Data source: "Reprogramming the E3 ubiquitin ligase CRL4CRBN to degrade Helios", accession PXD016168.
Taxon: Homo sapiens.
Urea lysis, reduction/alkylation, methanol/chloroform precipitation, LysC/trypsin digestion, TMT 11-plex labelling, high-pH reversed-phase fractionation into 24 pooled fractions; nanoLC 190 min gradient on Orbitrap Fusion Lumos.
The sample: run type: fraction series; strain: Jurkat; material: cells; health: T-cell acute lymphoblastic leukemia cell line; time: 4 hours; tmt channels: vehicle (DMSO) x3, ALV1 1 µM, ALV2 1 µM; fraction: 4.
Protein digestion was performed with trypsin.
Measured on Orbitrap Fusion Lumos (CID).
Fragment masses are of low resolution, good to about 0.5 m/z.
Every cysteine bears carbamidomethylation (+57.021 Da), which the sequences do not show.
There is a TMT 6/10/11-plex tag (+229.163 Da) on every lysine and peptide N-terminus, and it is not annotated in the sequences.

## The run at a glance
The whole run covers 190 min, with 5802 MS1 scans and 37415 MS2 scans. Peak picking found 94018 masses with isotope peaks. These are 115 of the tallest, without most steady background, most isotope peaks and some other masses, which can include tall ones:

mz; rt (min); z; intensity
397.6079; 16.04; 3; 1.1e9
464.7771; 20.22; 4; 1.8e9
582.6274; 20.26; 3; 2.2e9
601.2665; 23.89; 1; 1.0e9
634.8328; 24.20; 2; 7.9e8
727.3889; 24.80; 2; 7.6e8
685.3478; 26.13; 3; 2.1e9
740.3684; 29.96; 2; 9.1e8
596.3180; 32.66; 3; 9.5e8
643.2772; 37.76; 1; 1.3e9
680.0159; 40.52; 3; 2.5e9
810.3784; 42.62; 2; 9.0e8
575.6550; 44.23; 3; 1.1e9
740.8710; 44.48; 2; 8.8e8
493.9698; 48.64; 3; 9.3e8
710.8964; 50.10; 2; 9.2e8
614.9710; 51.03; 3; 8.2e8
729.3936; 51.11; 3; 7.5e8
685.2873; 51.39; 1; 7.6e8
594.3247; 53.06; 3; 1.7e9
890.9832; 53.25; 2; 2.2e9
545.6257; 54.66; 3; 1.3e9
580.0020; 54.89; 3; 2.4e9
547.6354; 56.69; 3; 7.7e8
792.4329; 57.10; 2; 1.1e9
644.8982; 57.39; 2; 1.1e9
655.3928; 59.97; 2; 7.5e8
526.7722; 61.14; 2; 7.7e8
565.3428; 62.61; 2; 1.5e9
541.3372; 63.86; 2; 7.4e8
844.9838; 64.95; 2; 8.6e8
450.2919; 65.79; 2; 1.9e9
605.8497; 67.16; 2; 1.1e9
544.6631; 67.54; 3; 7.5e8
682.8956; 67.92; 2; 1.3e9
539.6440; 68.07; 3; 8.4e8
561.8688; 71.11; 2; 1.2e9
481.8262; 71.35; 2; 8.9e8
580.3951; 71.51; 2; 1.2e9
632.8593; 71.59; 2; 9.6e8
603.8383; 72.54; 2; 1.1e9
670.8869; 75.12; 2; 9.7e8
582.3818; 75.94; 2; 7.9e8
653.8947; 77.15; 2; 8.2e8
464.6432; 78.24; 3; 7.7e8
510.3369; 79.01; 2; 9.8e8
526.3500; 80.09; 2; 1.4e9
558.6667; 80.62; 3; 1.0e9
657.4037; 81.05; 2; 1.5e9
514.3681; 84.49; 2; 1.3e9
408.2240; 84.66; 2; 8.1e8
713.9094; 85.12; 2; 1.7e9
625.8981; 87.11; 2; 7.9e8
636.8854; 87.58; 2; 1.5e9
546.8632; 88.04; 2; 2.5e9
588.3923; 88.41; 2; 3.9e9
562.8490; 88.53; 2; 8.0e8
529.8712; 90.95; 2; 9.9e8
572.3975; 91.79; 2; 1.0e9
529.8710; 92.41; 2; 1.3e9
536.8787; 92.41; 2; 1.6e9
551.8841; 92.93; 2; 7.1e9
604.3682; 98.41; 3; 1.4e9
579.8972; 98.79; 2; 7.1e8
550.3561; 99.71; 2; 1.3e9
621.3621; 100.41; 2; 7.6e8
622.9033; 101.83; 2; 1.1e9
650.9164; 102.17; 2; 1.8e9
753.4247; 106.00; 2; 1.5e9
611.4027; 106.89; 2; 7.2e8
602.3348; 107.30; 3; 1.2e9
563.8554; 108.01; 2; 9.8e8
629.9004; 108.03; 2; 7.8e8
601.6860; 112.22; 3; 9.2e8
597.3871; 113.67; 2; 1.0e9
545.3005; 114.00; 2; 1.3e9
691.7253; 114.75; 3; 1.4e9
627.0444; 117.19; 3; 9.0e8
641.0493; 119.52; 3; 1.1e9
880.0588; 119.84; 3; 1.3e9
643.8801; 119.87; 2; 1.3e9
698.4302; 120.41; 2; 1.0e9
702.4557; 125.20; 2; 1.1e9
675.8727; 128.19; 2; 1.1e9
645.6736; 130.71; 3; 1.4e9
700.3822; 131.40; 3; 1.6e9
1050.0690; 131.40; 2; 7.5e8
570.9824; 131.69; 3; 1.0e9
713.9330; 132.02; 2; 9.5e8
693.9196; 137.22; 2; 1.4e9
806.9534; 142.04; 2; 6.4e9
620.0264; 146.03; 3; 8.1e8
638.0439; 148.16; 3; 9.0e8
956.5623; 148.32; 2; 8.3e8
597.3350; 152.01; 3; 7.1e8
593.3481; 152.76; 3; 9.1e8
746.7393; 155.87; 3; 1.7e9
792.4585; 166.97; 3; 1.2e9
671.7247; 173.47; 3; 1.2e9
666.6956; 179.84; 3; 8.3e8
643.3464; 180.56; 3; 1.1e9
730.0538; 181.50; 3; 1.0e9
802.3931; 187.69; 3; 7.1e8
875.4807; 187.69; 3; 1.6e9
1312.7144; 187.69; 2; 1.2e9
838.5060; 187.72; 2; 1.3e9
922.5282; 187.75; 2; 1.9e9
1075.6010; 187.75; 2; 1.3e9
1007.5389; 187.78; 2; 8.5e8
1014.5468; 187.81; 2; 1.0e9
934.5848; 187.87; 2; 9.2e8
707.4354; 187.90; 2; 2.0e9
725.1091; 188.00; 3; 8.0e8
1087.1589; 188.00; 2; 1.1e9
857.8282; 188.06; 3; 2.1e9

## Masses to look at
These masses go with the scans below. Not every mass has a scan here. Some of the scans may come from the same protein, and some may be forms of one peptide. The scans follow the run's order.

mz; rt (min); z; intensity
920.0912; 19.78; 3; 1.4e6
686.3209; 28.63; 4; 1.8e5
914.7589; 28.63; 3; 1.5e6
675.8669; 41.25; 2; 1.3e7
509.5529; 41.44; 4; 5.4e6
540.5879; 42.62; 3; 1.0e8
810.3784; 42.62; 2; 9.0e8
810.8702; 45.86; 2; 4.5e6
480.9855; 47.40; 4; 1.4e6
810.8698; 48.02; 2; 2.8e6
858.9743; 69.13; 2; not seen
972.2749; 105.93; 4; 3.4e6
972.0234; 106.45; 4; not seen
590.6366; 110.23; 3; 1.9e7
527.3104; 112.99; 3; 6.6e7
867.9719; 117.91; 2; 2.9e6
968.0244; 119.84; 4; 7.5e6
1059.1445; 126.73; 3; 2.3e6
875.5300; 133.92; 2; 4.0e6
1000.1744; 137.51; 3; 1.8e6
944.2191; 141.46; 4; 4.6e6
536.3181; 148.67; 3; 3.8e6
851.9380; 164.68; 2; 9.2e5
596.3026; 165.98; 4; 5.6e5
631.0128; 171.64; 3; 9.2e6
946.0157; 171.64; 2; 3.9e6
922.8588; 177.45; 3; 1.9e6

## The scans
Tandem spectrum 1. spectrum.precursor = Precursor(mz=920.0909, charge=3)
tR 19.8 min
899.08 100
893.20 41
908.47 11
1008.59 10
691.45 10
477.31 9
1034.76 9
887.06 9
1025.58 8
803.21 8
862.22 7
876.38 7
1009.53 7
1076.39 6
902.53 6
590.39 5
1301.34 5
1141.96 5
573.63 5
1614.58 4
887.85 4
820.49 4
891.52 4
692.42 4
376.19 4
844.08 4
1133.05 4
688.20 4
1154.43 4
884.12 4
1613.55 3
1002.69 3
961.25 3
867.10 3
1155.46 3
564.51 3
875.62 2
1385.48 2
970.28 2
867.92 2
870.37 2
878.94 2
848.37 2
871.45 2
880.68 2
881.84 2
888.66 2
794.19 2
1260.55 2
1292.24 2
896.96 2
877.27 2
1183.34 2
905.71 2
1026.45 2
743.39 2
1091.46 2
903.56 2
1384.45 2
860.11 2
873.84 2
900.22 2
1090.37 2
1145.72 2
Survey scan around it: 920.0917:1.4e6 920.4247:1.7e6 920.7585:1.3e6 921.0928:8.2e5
Candidate peptides:
1) SM(ox)NCSAEETENDHSTETLTK - 0.99
Protein: Centrosomal protein of 85 kDa-like (CEP85L, Q5SZL2)
Ions assigned:
376.19  y1+
477.31  y2+
590.39  y3+
691.45  y4+
692.42  y4+ isotope
803.21  y12++
820.49  y5+
1008.59  y7+
1009.53  y7+ isotope
1025.58  b16-H2O++ or b7+
1034.76  b16++
1145.72  y8+
1154.43  b8+
1155.46  b8+ isotope
1260.55  y9+
1613.55  b12+

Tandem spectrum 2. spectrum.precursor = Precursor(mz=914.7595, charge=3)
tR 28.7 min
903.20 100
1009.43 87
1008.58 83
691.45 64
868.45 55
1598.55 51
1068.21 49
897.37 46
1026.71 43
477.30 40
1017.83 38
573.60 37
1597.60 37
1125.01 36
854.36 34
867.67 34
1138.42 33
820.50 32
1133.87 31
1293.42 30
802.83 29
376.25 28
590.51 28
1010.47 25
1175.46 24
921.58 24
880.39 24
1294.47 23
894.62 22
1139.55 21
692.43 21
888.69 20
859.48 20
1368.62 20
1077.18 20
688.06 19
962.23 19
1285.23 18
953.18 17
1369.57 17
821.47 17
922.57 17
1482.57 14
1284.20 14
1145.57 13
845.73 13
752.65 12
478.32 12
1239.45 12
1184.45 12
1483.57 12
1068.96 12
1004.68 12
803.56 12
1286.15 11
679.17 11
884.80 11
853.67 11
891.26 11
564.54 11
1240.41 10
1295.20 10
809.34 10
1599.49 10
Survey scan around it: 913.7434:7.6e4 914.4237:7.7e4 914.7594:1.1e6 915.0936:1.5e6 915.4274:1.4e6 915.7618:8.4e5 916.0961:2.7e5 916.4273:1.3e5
Relative to scan 1, the neutral mass is about 15.99 Da lighter. Shared peaks include that scan's y1+, y2+, y3+, y4+, y5+, y7+, y8+ and y12++. Shifted by that mass, divided by the ion's charge: scan 1's b8+ to 1138.42, b12+ to 1597.60, b16++ to 1026.71.
Candidate peptides:
1) SMNCSAEETENDHSTETLTK - 0.99
Protein: Centrosomal protein of 85 kDa-like (CEP85L, Q5SZL2)
Ions assigned:
376.25  y1+
477.30  y2+
478.32  y2+ isotope
573.60  y8++
590.51  y3+
688.06  y10++
691.45  y4+
692.43  y4+ isotope
752.65  y11++
802.83  y12++
809.34  b5+
820.50  y5+
821.47  y5+ isotope
867.67  y13++ or b13++
880.39  b6+
921.58  y6+
922.57  y6+ isotope
962.23  b15++
1008.58  y7+
1009.43  b7+
1010.47  b7+ isotope
1026.71  b16++
1077.18  b17++
1133.87  b18++
1138.42  b8+
1139.55  b8+ isotope
1145.57  y8+
1175.46  b19-NH3++ or b19-H2O++
1184.45  b19++
1239.45  b9+
1240.41  b9+ isotope
1368.62  b10+
1369.57  b10+ isotope
1482.57  b11+
1483.57  b11+ isotope
1597.60  b12+

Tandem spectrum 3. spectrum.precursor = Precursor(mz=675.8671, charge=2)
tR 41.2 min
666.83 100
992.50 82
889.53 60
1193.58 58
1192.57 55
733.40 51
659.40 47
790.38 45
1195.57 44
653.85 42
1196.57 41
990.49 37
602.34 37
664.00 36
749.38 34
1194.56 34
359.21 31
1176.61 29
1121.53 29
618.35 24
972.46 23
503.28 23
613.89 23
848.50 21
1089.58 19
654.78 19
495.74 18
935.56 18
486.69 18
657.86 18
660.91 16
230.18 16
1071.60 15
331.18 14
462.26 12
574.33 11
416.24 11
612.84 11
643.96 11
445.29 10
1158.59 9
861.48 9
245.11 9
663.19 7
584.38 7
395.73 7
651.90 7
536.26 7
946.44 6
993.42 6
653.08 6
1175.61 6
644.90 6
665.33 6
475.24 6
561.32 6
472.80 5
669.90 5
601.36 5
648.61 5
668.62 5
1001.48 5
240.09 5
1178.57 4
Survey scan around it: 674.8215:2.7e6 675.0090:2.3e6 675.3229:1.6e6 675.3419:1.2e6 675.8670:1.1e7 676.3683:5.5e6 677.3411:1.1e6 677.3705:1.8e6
Candidate peptides:
1) EGSVMGVTVSR - 0.99
Protein: Disco-interacting protein 2 homolog B (DIP2B, Q9P265)
Ions assigned:
245.11  y2-NH3+
331.18  a1+
359.21  b1+
416.24  b2+
445.29  y4-NH3+
462.26  y4+
475.24  a3+
503.28  b3+
561.32  y5+
574.33  a4+
584.38  b4-H2O+
601.36  y6-NH3+
602.34  b4+
618.35  y6+
666.83  parent-H2O++
733.40  b5+
749.38  y7+
790.38  b6+
848.50  y8+
861.48  a7+
889.53  b7+
935.56  y9+
972.46  b8-H2O+
990.49  b8+
992.50  y10+
993.42  y10+ isotope
1071.60  b9-H2O+
1089.58  b9+
1158.59  b10-H2O+
1176.61  b10+

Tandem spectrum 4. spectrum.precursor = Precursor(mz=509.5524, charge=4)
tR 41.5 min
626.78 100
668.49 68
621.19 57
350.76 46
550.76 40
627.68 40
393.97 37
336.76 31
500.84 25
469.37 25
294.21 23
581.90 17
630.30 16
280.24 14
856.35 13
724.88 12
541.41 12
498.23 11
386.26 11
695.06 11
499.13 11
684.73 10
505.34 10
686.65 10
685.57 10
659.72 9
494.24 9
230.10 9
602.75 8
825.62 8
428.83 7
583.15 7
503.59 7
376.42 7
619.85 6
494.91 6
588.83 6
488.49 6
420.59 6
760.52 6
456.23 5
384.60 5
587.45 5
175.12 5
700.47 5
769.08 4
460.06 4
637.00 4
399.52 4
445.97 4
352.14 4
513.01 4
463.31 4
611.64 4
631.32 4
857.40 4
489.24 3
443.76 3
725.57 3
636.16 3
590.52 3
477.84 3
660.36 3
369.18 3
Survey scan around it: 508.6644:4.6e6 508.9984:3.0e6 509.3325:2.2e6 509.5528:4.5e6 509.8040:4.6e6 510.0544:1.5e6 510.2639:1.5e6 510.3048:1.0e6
Candidate peptides:
1) KIPPERPEMLPNR - 0.99
Protein: SH3 domain-containing kinase-binding protein 1 (SH3KBP1, Q96B97)
Ions assigned:
175.12  y1+
294.21  b1++
350.76  b2++
369.18  y3-NH3+
386.26  y3+
393.97  b6+++
428.83  y7++
469.37  b8+++
505.34  parent-H2O++++
550.76  b10+++
587.45  b1+
590.52  b6++
619.85  y10++
621.19  b12+++
630.30  y5+
631.32  y5+ isotope
668.49  y11++
700.47  b2+
724.88  y12++
769.08  b9++
825.62  b10++
856.35  y7+
857.40  y7+ isotope

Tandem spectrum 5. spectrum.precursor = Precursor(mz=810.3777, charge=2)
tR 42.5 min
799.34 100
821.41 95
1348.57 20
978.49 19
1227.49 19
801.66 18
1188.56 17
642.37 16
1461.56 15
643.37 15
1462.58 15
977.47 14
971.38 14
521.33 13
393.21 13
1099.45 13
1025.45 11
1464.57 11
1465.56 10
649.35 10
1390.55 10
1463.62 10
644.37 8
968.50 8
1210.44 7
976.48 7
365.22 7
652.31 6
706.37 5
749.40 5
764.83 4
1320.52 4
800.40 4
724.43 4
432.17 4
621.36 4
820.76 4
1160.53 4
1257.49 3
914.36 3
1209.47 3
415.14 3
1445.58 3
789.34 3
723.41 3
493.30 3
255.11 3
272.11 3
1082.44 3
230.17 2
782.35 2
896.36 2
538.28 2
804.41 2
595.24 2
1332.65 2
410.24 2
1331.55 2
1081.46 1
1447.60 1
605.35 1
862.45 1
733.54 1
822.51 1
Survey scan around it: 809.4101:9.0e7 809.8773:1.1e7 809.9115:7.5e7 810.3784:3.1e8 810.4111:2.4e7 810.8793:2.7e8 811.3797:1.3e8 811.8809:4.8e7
Candidate peptides:
1) YQQGDFGYCPR - 0.99
Protein: Casein kinase II subunit beta (CSNK2B, P67870)
Ions assigned:
255.11  y2-NH3+
272.11  y2+
365.22  a1+
393.21  b1+
415.14  y3-NH3+
432.17  y3+
493.30  a2+
521.33  b2+
595.24  y4+
621.36  a3+
649.35  b3+
652.31  y5+
706.37  b4+
782.35  y6-NH3+
799.34  y6+
800.40  y6+ isotope
801.66  parent-H2O++
804.41  b5-NH3+
821.41  b5+
822.51  b5+ isotope
896.36  y7-H2O+
914.36  y7+
968.50  b6+
971.38  y8+
1025.45  b7+
1081.46  y9-H2O+
1082.44  y9-NH3+
1099.45  y9+
1160.53  a8+
1188.56  b8+
1209.47  y10-H2O+
1210.44  y10-NH3+
1227.49  y10+
1320.52  a9+
1331.55  b9-NH3+
1348.57  b9+
1445.58  b10+

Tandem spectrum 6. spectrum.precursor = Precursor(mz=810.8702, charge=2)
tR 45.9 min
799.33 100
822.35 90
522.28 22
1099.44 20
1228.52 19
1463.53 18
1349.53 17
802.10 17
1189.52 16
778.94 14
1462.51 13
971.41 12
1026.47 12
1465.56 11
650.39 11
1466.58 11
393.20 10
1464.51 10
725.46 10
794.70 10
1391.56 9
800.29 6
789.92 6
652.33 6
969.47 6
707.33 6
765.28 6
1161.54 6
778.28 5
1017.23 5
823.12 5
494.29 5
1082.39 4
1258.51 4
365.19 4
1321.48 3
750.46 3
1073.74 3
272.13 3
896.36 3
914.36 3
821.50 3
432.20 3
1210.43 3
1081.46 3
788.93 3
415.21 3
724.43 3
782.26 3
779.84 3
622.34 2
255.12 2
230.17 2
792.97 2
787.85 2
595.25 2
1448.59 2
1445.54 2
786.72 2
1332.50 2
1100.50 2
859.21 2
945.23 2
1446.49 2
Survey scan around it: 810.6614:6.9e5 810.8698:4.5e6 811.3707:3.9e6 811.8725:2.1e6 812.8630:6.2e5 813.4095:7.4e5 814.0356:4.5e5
Relative to scan 5, the neutral mass is about 0.98 Da heavier. The peaks in common include that scan's y2+, y3+, y4+, y5+, y6+, y7+, y8+ and y9+.
Candidate peptides:
1) YQ(deam)QGDFGYCPR - 0.99
Protein: Casein kinase II subunit beta (CSNK2B, P67870)
Ions assigned:
255.12  y2-NH3+
272.13  y2+
365.19  a1+
393.20  b1+
415.21  y3-NH3+
432.20  y3+
494.29  a2+
522.28  b2+
595.25  y4+
622.34  a3+
650.39  b3+
652.33  y5+
707.33  b4+
782.26  y6-NH3+
799.33  y6+
800.29  y6+ isotope
802.10  parent-H2O++
822.35  b5+
896.36  y7-H2O+
914.36  y7+
969.47  b6+
971.41  y8+
1026.47  b7+
1081.46  y9-H2O+
1082.39  y9-NH3+
1099.44  y9+
1100.50  y9+ isotope
1161.54  a8+
1189.52  b8+
1210.43  y10-H2O+
1228.52  y10+
1321.48  a9+
1332.50  b9-NH3+
1349.53  b9+

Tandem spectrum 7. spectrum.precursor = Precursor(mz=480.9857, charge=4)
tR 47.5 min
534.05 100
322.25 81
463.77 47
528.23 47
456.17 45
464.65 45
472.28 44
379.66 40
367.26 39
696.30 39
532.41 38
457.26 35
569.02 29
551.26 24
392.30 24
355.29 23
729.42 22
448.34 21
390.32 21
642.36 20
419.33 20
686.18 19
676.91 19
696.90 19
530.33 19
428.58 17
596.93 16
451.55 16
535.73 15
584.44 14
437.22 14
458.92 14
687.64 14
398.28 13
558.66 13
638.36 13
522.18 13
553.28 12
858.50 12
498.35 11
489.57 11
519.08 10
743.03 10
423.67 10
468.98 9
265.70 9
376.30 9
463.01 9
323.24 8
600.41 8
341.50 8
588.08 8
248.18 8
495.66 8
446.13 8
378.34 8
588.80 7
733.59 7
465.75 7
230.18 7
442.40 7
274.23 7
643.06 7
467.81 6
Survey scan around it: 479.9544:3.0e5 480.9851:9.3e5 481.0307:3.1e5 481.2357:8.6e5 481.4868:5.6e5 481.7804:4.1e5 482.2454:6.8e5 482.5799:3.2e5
Candidate peptides:
1) HYPSIHGDFSNDFR - 0.99
Protein: Integrator complex subunit 9 (INTS9, Q9NV88)
Ions assigned:
265.70  b2++
322.25  y2+
367.26  b1+
379.66  b8+++
437.22  y3+
495.66  b11+++
530.33  b2+
534.05  b12+++
551.26  y4+
569.02  b8++
638.36  y5+
642.36  b9++
686.18  b10++
696.30  y12++
743.03  b11++

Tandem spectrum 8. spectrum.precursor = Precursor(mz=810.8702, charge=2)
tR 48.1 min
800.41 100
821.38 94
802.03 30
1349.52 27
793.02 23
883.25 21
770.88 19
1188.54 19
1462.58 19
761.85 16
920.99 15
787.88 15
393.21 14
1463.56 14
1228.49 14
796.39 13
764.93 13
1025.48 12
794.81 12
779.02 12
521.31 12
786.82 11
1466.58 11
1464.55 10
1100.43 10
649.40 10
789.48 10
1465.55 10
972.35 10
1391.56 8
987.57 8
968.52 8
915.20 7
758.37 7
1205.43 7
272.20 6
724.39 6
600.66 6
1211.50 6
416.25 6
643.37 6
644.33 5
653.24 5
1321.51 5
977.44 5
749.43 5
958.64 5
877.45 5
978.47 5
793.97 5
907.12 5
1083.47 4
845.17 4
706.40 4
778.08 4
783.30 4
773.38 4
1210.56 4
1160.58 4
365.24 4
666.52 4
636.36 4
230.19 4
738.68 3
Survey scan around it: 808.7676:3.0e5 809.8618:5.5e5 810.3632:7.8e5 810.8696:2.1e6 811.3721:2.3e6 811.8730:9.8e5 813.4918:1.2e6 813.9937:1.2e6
Candidate peptides: no peptide assigned

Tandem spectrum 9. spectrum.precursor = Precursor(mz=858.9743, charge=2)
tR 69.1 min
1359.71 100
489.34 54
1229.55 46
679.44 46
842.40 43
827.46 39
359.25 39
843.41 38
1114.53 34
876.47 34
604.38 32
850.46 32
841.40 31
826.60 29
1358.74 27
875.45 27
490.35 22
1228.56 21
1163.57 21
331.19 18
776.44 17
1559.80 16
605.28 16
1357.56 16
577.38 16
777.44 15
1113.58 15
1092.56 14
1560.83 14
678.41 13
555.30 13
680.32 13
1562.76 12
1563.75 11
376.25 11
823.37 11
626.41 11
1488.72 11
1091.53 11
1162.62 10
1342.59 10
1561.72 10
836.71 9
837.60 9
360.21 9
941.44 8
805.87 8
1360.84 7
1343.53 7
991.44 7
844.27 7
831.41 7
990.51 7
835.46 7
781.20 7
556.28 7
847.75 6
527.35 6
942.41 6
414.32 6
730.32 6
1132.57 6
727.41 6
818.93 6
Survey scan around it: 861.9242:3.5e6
Candidate peptides:
1) EPVATDVGDDLK - 0.99
Protein: Spermatogenesis-associated protein 2 (SPATA2, Q9UM82)
Ions assigned:
331.19  a1+
359.25  b1+
360.21  b1+ isotope
376.25  y1+
489.34  y2+
490.35  y2+ isotope
527.35  a3+
555.30  b3+
604.38  y3+
605.28  y3+ isotope
626.41  b4+
727.41  b5+
776.44  y5+
842.40  b6+
875.45  y6+
941.44  b7+
990.51  y7+
1091.53  y8+
1113.58  b9+
1162.62  y9+
1228.56  b10+
1358.74  y11+

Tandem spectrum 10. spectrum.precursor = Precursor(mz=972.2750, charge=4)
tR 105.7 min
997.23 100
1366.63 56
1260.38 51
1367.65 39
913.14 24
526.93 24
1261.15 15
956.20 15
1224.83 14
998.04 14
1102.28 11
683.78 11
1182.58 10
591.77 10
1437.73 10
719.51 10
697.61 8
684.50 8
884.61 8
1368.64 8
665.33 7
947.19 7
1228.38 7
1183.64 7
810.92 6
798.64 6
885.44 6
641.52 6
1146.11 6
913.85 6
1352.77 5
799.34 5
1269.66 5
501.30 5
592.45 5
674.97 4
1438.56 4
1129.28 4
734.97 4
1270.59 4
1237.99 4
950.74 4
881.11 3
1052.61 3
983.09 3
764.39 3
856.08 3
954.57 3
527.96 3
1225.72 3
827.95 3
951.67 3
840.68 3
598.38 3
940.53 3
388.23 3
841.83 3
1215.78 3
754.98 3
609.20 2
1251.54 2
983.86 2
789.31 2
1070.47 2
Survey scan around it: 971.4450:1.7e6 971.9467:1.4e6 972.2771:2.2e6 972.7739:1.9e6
Candidate peptides:
1) ASLPPKPGTM(ox)AAGGGGPAPLSSAAPSPLSSSLGTAGHR at M+1 - 0.98
Protein: SH3 domain-containing kinase-binding protein 1 (SH3KBP1, Q96B97)
Ions assigned:
388.23  b2+
501.30  b3+
526.93  b6++
591.77  y12++
683.78  y14++
719.51  y15++
856.08  b14++
884.61  b15++
913.14  b16++ or y31+++
947.19  y20++
997.23  b18++
1052.61  b6+
1102.28  b20++
1182.58  y12+
1183.64  y12+ isotope
1224.83  b23++
1260.38  b24++
1269.66  y13+
1270.59  y13+ isotope
1366.63  y14+
1367.65  y14+ isotope
1437.73  y15+
1438.56  y15+ isotope

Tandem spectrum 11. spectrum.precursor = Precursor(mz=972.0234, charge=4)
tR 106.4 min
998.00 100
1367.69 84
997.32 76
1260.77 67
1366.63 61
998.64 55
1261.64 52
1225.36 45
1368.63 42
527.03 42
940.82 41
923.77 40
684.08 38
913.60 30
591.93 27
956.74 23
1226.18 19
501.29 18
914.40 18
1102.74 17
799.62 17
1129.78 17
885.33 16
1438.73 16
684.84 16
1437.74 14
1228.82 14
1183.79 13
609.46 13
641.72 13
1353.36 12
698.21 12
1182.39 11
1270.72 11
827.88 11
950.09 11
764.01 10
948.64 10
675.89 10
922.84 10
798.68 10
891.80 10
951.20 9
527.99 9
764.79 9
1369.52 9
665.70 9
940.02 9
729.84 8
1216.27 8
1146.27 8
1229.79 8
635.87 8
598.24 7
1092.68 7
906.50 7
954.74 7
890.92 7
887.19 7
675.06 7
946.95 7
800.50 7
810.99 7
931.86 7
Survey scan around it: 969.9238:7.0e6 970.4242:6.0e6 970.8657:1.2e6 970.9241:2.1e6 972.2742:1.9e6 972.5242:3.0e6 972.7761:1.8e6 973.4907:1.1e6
Candidate peptides:
1) ASLPPKPGTM(ox)AAGGGGPAPLSSAAPSPLSSSLGTAGHR - 0.90
Protein: SH3 domain-containing kinase-binding protein 1 (SH3KBP1, Q96B97)
Ions assigned:
501.29  b3+
527.03  b6++
591.93  y12++
684.08  y14++
810.99  y28+++
885.33  y9+
946.95  y20++
997.32  b18++
1182.39  y12+
1366.63  y14+
1437.74  y15+
1438.73  y15+ isotope

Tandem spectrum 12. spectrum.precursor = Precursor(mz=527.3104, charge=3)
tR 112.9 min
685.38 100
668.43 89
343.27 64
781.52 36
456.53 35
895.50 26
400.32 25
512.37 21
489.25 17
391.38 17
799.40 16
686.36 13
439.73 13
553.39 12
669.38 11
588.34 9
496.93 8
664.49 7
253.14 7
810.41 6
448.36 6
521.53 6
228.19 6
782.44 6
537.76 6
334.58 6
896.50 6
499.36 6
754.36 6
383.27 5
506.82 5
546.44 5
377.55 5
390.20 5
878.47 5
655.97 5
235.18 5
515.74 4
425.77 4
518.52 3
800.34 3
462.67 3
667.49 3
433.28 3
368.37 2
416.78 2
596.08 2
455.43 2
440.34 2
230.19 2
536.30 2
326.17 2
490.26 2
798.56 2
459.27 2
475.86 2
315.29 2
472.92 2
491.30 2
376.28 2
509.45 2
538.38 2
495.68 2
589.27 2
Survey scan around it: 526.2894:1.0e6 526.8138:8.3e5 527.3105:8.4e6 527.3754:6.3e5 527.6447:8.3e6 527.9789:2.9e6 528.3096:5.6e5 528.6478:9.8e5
Candidate peptides:
1) LPLDINPVVHPH - 0.99
Protein: Tubulin--tyrosine ligase-like protein 12 (TTLL12, Q14166)
Ions assigned:
235.18  y2-H2O+
253.14  y2+
343.27  b1+ or y6++
390.20  y3+
391.38  b5++ or y7-H2O++
400.32  y7++
439.73  b6-H2O++ or b6-NH3++
456.53  y8++
489.25  y4+
490.26  y4+ isotope
496.93  b7++
546.44  b8++
553.39  b3+
588.34  y5+
589.27  y5+ isotope
664.49  b10++
668.43  b4+
669.38  b4+ isotope
685.38  y6+
686.36  y6+ isotope
781.52  b5+
799.40  y7+
800.34  y7+ isotope
895.50  b6+
896.50  b6+ isotope

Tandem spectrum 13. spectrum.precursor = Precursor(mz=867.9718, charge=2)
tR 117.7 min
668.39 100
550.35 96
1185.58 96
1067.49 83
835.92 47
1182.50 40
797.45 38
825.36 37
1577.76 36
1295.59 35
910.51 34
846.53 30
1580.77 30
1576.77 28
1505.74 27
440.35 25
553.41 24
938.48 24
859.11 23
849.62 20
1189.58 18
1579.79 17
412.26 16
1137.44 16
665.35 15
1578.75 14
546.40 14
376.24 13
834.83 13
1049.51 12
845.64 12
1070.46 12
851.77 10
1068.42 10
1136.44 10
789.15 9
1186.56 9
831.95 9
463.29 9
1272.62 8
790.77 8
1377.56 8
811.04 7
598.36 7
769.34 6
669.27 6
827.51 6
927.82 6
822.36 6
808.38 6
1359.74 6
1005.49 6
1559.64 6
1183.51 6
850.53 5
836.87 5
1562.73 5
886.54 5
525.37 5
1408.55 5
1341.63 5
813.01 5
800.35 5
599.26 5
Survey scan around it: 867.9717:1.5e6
Candidate peptides:
1) PILDEICDSSK - 0.99
Protein: Ras GTPase-activating protein 2 (RASA2, Q15283)
Ions assigned:
376.24  y1+
412.26  a2+
440.35  b2+
463.29  y2+
525.37  a3+
550.35  y3+
553.41  b3+
665.35  y4+
668.39  b4+
669.27  b4+ isotope
797.45  b5+
808.38  y5-NH3+
825.36  y5+
859.11  parent-H2O++
910.51  b6+
938.48  y6+
1049.51  y7-H2O+
1067.49  y7+
1068.42  y7+ isotope
1070.46  b7+
1182.50  y8+
1183.51  y8+ isotope
1185.58  b8+
1186.56  b8+ isotope
1272.62  b9+
1295.59  y9+
1341.63  b10-H2O+
1359.74  b10+
1408.55  y10+

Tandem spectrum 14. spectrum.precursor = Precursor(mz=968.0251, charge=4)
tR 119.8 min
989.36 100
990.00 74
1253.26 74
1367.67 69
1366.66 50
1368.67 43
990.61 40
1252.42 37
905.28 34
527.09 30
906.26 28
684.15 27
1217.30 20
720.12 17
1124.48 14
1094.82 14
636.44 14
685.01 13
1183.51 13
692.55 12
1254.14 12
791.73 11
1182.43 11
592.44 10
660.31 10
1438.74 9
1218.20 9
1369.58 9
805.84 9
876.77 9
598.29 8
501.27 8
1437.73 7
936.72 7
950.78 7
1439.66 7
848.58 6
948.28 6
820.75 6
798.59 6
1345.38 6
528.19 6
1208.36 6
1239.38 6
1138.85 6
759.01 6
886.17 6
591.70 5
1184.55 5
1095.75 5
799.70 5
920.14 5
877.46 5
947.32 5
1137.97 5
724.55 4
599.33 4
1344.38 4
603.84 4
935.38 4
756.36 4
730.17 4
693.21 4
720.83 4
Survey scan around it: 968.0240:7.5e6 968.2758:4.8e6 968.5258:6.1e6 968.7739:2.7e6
Against scan 11, this peptide measures about 15.99 Da lighter. The peaks in common include scan 11's b3+, b6++, y12+, y14+, y14++, y15+ and y20++. Moved by the same mass, divided by the ion's charge: scan 11's b18++ to 989.36.
Candidate peptides:
1) ASLPPKPGTMAAGGGGPAPLSSAAPSPLSSSLGTAGHR - 0.90
Protein: SH3 domain-containing kinase-binding protein 1 (SH3KBP1, Q96B97)
Ions assigned:
501.27  b3+
527.09  b6++
598.29  y6+ or b4+
603.84  b8++
684.15  y14++
876.77  b15++
905.28  b16++
947.32  y20++
989.36  b18++
1182.43  y12+
1252.42  b24++
1344.38  b26++
1366.66  y14+
1437.73  y15+
1438.74  b10+
1439.66  b10+ isotope

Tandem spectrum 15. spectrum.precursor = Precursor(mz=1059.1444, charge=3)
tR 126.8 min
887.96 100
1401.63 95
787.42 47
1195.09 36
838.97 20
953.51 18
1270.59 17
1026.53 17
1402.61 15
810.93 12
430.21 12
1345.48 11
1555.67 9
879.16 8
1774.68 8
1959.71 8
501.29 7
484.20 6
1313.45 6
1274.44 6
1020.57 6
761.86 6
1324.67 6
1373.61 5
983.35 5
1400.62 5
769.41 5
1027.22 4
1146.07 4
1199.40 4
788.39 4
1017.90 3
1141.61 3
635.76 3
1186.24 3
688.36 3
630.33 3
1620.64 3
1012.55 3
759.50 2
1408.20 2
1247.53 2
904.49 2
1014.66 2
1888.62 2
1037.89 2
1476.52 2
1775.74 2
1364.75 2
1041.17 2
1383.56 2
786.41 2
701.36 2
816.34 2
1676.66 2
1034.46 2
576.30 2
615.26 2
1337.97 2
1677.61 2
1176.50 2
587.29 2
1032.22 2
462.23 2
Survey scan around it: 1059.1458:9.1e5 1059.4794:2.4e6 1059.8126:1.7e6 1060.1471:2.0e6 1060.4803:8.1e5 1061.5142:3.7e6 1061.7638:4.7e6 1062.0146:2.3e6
Candidate peptides:
1) MPETVPQEEMPGPPLNSES(ph)GEEAPTGR - 0.90
2) MPETVPQEEMPGPPLNS(ph)ESGEEAPTGR - 0.10
Same sequence; the site is what is uncertain.
Protein: DNA-directed RNA polymerase I subunit RPA34 (POLR1G, O15446)
Ions assigned for the leading candidate:
430.21  y4+
484.20  y5-NH3+
501.29  y5+
587.29  b3+
630.33  y6+
635.76  b9++
688.36  b4+
761.86  y15-H3PO4++
769.41  b5-H2O+
787.42  b5+
788.39  b5+ isotope
810.93  y15++
816.34  y8+
838.97  y17-H3PO4++
879.16  y17-H2O++ or y17-NH3++
887.96  y17++
904.49  y18-H3PO4++
953.51  y18++
983.35  y9+
1012.55  b7+
1017.90  y19++
1026.53  parent-H3PO4+++
1141.61  b8+
1146.07  y22-H3PO4++
1195.09  y22++
1199.40  y11+
1270.59  b9+
1313.45  y12+
1324.67  b23-H3PO4++
1401.63  b10+
1402.61  b10+ isotope
1408.20  y26++
1555.67  b12+
1620.64  y15+
1676.66  y17-H3PO4+
1774.68  y17+
1775.74  y17+ isotope

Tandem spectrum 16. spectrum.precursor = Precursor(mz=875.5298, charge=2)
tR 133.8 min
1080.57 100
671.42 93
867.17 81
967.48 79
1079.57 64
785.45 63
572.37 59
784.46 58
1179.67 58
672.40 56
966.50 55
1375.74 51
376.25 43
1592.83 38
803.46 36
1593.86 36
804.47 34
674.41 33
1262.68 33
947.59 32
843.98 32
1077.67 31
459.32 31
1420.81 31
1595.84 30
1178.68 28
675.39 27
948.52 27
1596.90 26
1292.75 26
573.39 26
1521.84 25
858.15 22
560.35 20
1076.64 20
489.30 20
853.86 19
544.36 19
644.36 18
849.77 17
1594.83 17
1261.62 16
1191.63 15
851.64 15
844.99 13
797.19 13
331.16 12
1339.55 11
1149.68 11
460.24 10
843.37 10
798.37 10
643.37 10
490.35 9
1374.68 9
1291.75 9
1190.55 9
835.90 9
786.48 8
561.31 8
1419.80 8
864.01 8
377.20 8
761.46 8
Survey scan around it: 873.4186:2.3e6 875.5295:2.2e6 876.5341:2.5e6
Candidate peptides:
1) TQLVLYENALK - 0.99
Protein: FH1/FH2 domain-containing protein 1 (FHOD1, Q9Y613)
Ions assigned:
331.16  b1+
376.25  y1+
377.20  y1+ isotope
459.32  b2+
460.24  b2+ isotope
489.30  y2+
544.36  a3+
560.35  y3+
561.31  y3+ isotope
572.37  b3+
573.39  b3+ isotope
643.37  a4+
671.42  b4+
674.41  y4+
784.46  b5+
803.46  y5+
947.59  b6+
966.50  y6+
1076.64  b7+
1079.57  y7+
1178.68  y8+
1190.55  b8+
1261.62  b9+
1291.75  y9+
1374.68  b10+
1419.80  y10+

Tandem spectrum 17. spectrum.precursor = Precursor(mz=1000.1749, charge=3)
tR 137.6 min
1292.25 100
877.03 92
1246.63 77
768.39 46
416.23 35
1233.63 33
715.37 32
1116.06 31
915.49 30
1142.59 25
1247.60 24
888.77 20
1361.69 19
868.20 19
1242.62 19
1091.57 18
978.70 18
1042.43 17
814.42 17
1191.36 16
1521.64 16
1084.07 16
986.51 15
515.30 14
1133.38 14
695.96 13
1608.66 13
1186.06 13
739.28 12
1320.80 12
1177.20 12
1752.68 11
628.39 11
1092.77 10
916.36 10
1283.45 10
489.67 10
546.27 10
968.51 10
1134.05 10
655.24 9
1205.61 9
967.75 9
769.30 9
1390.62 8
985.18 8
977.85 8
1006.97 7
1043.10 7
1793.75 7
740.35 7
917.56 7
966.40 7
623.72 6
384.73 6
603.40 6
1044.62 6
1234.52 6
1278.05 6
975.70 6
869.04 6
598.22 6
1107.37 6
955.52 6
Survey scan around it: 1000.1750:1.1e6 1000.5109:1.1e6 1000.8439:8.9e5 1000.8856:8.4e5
Candidate peptides:
1) ACHGLPLINGQSCDPYATVSLVGPSR - 0.99
Protein: Ras GTPase-activating protein 2 (RASA2, Q15283)
Ions assigned:
384.73  b5++
416.23  y4+
489.67  b7++
515.30  y5+
546.27  b8++
598.22  b3+
603.40  b9++
623.72  y12++
628.39  y6+
655.24  b4+
695.96  b11++
715.37  y7+
739.28  b12++
768.39  b5+
769.30  b5+ isotope
814.42  y8+
877.03  b14++
915.49  y9+
916.36  y9+ isotope
968.51  y10-H2O+
986.51  y10+
1006.97  b16++
1042.43  b17++
1084.07  b18-H2O++
1091.57  b8+
1116.06  y21++
1142.59  b19++
1177.20  b20-H2O++
1186.06  b20++
1205.61  b9+
1233.63  b21-H2O++
1242.62  b21++
1246.63  y12+
1247.60  y12+ isotope
1292.25  b22++
1320.80  b23++
1361.69  y13+
1390.62  b11+
1521.64  y14+
1608.66  y15+
1752.68  b14+
1793.75  y17+

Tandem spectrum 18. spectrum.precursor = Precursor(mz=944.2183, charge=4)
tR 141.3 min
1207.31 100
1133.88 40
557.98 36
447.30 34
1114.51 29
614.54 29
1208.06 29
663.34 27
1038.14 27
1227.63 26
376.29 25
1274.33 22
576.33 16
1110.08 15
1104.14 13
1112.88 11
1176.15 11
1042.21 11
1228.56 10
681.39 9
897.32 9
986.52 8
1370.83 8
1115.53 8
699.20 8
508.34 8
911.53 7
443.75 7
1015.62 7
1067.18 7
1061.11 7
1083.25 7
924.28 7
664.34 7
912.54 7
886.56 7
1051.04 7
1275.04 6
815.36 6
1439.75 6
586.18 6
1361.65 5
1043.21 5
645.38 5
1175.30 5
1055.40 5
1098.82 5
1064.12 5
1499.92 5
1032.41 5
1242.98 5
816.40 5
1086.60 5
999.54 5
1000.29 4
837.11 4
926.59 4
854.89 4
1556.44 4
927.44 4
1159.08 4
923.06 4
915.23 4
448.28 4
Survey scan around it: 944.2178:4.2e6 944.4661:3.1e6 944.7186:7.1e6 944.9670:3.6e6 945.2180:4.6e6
Candidate peptides: unknown

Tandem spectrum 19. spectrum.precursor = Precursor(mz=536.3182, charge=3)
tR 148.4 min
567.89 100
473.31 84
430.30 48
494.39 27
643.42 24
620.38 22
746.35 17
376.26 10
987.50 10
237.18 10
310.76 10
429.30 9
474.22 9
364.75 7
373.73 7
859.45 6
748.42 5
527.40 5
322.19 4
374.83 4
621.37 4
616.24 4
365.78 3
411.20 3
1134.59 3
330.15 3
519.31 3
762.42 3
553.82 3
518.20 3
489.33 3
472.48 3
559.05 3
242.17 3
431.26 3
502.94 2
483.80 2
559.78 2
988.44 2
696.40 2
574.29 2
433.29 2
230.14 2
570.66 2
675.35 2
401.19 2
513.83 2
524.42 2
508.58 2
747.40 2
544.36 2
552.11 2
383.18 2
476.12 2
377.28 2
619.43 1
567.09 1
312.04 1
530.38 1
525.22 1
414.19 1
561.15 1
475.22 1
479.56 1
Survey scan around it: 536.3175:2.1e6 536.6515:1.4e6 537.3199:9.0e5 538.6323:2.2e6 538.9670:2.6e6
Candidate peptides:
1) NVMTALQFPK - 0.99
Protein: DNA helicase B (HELB, Q8NG08)
Ions assigned:
237.18  y2++
310.76  y3++
364.75  b5-H2O++
373.73  b5++
376.26  y1+
377.28  y1+ isotope
430.30  b6++
473.31  y2+
474.22  y2+ isotope
494.39  b7++
567.89  b8++
574.29  b3+
616.24  b9++
620.38  y3+
621.37  y3+ isotope
675.35  b4+
746.35  b5+
747.40  b5+ isotope
748.42  y4+
859.45  b6+
987.50  b7+
988.44  b7+ isotope
1134.59  b8+

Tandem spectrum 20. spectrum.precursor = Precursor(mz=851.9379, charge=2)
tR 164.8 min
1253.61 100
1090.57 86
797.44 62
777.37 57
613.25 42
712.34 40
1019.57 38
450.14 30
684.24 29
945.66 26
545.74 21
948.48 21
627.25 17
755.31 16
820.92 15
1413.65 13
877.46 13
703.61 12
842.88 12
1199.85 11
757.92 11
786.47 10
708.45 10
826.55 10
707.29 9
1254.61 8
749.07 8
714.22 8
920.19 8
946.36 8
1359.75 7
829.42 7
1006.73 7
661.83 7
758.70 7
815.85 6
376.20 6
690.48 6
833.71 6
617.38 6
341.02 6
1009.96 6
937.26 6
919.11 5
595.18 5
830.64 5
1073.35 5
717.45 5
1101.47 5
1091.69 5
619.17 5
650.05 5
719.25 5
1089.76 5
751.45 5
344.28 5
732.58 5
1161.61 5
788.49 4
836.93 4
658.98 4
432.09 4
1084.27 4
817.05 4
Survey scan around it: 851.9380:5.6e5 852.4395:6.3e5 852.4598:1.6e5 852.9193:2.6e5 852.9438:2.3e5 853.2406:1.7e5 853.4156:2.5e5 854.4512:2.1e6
Candidate peptides:
1) VGLTNYAAAYCTGL - 0.99
Protein: Large ribosomal subunit protein uL18 (RPL5, P46777)
Ions assigned:
432.09  y4-H2O+
450.14  y4+
595.18  y5-H2O+
613.25  y5+
684.24  y6+
714.22  b5+
755.31  y7+
842.88  parent-H2O++
877.46  b6+
948.48  b7+
1019.57  b8+
1090.57  b9+
1091.69  b9+ isotope
1253.61  b10+
1254.61  b10+ isotope
1413.65  b11+

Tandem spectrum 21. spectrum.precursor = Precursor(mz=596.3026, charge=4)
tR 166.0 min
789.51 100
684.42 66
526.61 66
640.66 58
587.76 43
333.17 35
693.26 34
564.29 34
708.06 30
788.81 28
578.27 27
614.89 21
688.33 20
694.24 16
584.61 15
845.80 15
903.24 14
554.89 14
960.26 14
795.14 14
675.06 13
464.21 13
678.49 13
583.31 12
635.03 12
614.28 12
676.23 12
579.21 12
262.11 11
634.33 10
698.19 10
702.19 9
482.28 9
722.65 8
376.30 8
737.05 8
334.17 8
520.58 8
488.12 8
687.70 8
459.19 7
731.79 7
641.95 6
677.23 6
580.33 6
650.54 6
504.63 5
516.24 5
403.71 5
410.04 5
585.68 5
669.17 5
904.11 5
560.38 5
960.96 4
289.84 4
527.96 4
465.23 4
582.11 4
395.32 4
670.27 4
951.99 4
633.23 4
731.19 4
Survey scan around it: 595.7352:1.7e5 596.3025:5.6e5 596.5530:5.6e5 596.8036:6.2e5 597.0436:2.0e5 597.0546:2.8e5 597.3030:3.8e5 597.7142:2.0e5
Candidate peptides:
1) LDHLHWPVFSDLDNMASR - 0.99
Protein: Eukaryotic elongation factor 2 kinase (EEF2K, O00418)
Ions assigned:
262.11  y2+
333.17  y3+
403.71  y7++
464.21  y4+
465.23  y4+ isotope
504.63  y9++
516.24  b6++
526.61  b11+++
564.29  b12+++
578.27  y5+
579.21  y5+ isotope
614.28  b8++
640.66  b14+++
684.42  b15+++
688.33  b9++
693.26  y6+
694.24  y6+ isotope
708.06  b16+++
788.81  b11++
845.80  b12++
903.24  b13++
960.26  b14++

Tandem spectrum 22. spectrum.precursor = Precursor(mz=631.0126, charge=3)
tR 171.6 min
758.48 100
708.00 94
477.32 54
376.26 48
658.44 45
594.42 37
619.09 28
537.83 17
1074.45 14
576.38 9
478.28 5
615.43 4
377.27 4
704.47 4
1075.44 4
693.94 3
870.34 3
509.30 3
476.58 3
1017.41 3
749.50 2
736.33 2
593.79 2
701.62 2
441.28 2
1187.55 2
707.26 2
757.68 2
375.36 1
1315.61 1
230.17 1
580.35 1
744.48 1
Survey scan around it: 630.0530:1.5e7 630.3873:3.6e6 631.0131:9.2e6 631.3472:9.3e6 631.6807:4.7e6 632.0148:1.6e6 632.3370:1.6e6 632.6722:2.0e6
Candidate peptides:
1) TGGMMYFGLAGVTK - 0.99
Protein: Disco-interacting protein 2 homolog B (DIP2B, Q9P265)
Ions assigned:
376.26  y1+
377.27  y1+ isotope
477.32  y2+
478.28  y2+ isotope
509.30  b7++
537.83  b8++
576.38  y3+
594.42  b9++
615.43  y4-H2O+
658.44  b11++ or y10++
704.47  y5+
707.26  b5+
708.00  b12++
749.50  b13-H2O++
758.48  b13++
870.34  b6+
1017.41  b7+
1074.45  b8+
1075.44  b8+ isotope
1187.55  b9+
1315.61  b11+

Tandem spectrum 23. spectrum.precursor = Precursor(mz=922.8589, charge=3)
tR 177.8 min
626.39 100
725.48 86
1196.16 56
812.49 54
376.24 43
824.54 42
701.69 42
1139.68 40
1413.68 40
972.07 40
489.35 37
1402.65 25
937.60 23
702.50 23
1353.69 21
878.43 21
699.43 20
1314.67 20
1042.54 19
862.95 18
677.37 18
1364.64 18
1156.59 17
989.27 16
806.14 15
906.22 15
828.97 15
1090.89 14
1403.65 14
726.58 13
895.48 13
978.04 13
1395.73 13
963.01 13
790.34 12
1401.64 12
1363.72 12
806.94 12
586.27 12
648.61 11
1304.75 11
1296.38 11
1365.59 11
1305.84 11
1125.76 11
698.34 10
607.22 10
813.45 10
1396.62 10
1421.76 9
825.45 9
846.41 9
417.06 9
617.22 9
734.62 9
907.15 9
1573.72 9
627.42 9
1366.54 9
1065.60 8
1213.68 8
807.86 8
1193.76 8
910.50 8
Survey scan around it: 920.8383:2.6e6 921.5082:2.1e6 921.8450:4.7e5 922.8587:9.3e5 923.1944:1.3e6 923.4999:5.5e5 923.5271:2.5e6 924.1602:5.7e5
Candidate peptides:
1) LNELITENGTVCQQLVVHIK - 0.99
Protein: Ras GTPase-activating protein 2 (RASA2, Q15283)
Ions assigned:
376.24  y1+
489.35  y2+
586.27  b3+
626.39  y3+
627.42  y3+ isotope
677.37  y9++
698.34  b11-H2O++
699.43  b4+
725.48  y4+
726.58  y4+ isotope
806.14  y12++
812.49  b5+
813.45  b5+ isotope
824.54  y5+
825.45  y5+ isotope
862.95  y13++
895.48  b6-H2O+
937.60  y6+
963.01  b15-H2O++
972.07  b15++
978.04  y15++
1042.54  b7+
1065.60  y7+
1139.68  b18++
1156.59  b8+
1193.76  y8+
1196.16  b19++
1213.68  b9+
1314.67  b10+
1353.69  y9+
1395.73  b11-H2O+
1396.62  b11-H2O+ isotope
1413.68  b11+
1573.72  b12+

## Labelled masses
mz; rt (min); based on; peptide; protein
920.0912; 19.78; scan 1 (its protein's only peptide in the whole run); SM(ox)NCSAEETENDHSTETLTK; CEP85L (rests on one peptide)
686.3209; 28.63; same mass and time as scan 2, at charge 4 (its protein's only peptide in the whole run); SMNCSAEETENDHSTETLTK; CEP85L (rests on one peptide)
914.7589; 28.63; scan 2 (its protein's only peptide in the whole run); SMNCSAEETENDHSTETLTK; CEP85L (rests on one peptide)
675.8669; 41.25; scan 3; EGSVMGVTVSR; DIP2B
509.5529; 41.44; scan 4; KIPPERPEMLPNR; SH3KBP1
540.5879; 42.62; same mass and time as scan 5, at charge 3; YQQGDFGYCPR; CSNK2B
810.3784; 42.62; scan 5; YQQGDFGYCPR; CSNK2B
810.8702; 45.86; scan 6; YQ(deam)QGDFGYCPR; CSNK2B
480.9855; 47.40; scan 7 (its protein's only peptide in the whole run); HYPSIHGDFSNDFR; INTS9 (rests on one peptide)
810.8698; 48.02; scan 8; unlabelled; -
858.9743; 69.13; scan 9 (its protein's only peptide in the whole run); EPVATDVGDDLK; SPATA2 (rests on one peptide)
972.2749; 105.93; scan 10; ASLPPKPGTM(ox)AAGGGGPAPLSSAAPSPLSSSLGTAGHR at M+1; SH3KBP1
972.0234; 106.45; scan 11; ASLPPKPGTM(ox)AAGGGGPAPLSSAAPSPLSSSLGTAGHR; SH3KBP1
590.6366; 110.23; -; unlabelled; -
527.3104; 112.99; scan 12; LPLDINPVVHPH; TTLL12
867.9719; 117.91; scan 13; PILDEICDSSK; RASA2
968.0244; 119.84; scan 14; ASLPPKPGTMAAGGGGPAPLSSAAPSPLSSSLGTAGHR; SH3KBP1
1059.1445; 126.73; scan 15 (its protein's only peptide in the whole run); MPETVPQEEMPGPPLNSES(ph)GEEAPTGR (site uncertain); POLR1G (rests on one peptide)
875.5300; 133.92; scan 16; TQLVLYENALK; FHOD1
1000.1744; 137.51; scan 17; ACHGLPLINGQSCDPYATVSLVGPSR; RASA2
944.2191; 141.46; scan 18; unlabelled; -
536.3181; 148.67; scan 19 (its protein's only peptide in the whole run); NVMTALQFPK; HELB (rests on one peptide)
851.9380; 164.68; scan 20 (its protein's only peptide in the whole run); VGLTNYAAAYCTGL; RPL5 (rests on one peptide)
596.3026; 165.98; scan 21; LDHLHWPVFSDLDNMASR; EEF2K
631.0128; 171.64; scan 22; TGGMMYFGLAGVTK; DIP2B
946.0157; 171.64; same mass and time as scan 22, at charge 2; TGGMMYFGLAGVTK; DIP2B
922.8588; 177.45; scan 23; LNELITENGTVCQQLVVHIK; RASA2

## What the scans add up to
- Scans 3 and 22: 2 peptides of Disco-interacting protein 2 homolog B (DIP2B, Q9P265). These scans cover residues 523-533 and 758-771 of its 1576 residues.
- Scans 4, 10, 11 and 14: 2 peptides of SH3 domain-containing kinase-binding protein 1 (SH3KBP1, Q96B97). These scans cover residues 363-375 and 547-584 of its 665 residues.
- Scans 13, 17 and 23: 3 peptides of Ras GTPase-activating protein 2 (RASA2, Q15283). These scans cover residues 159-204 and 424-434 of its 850 residues.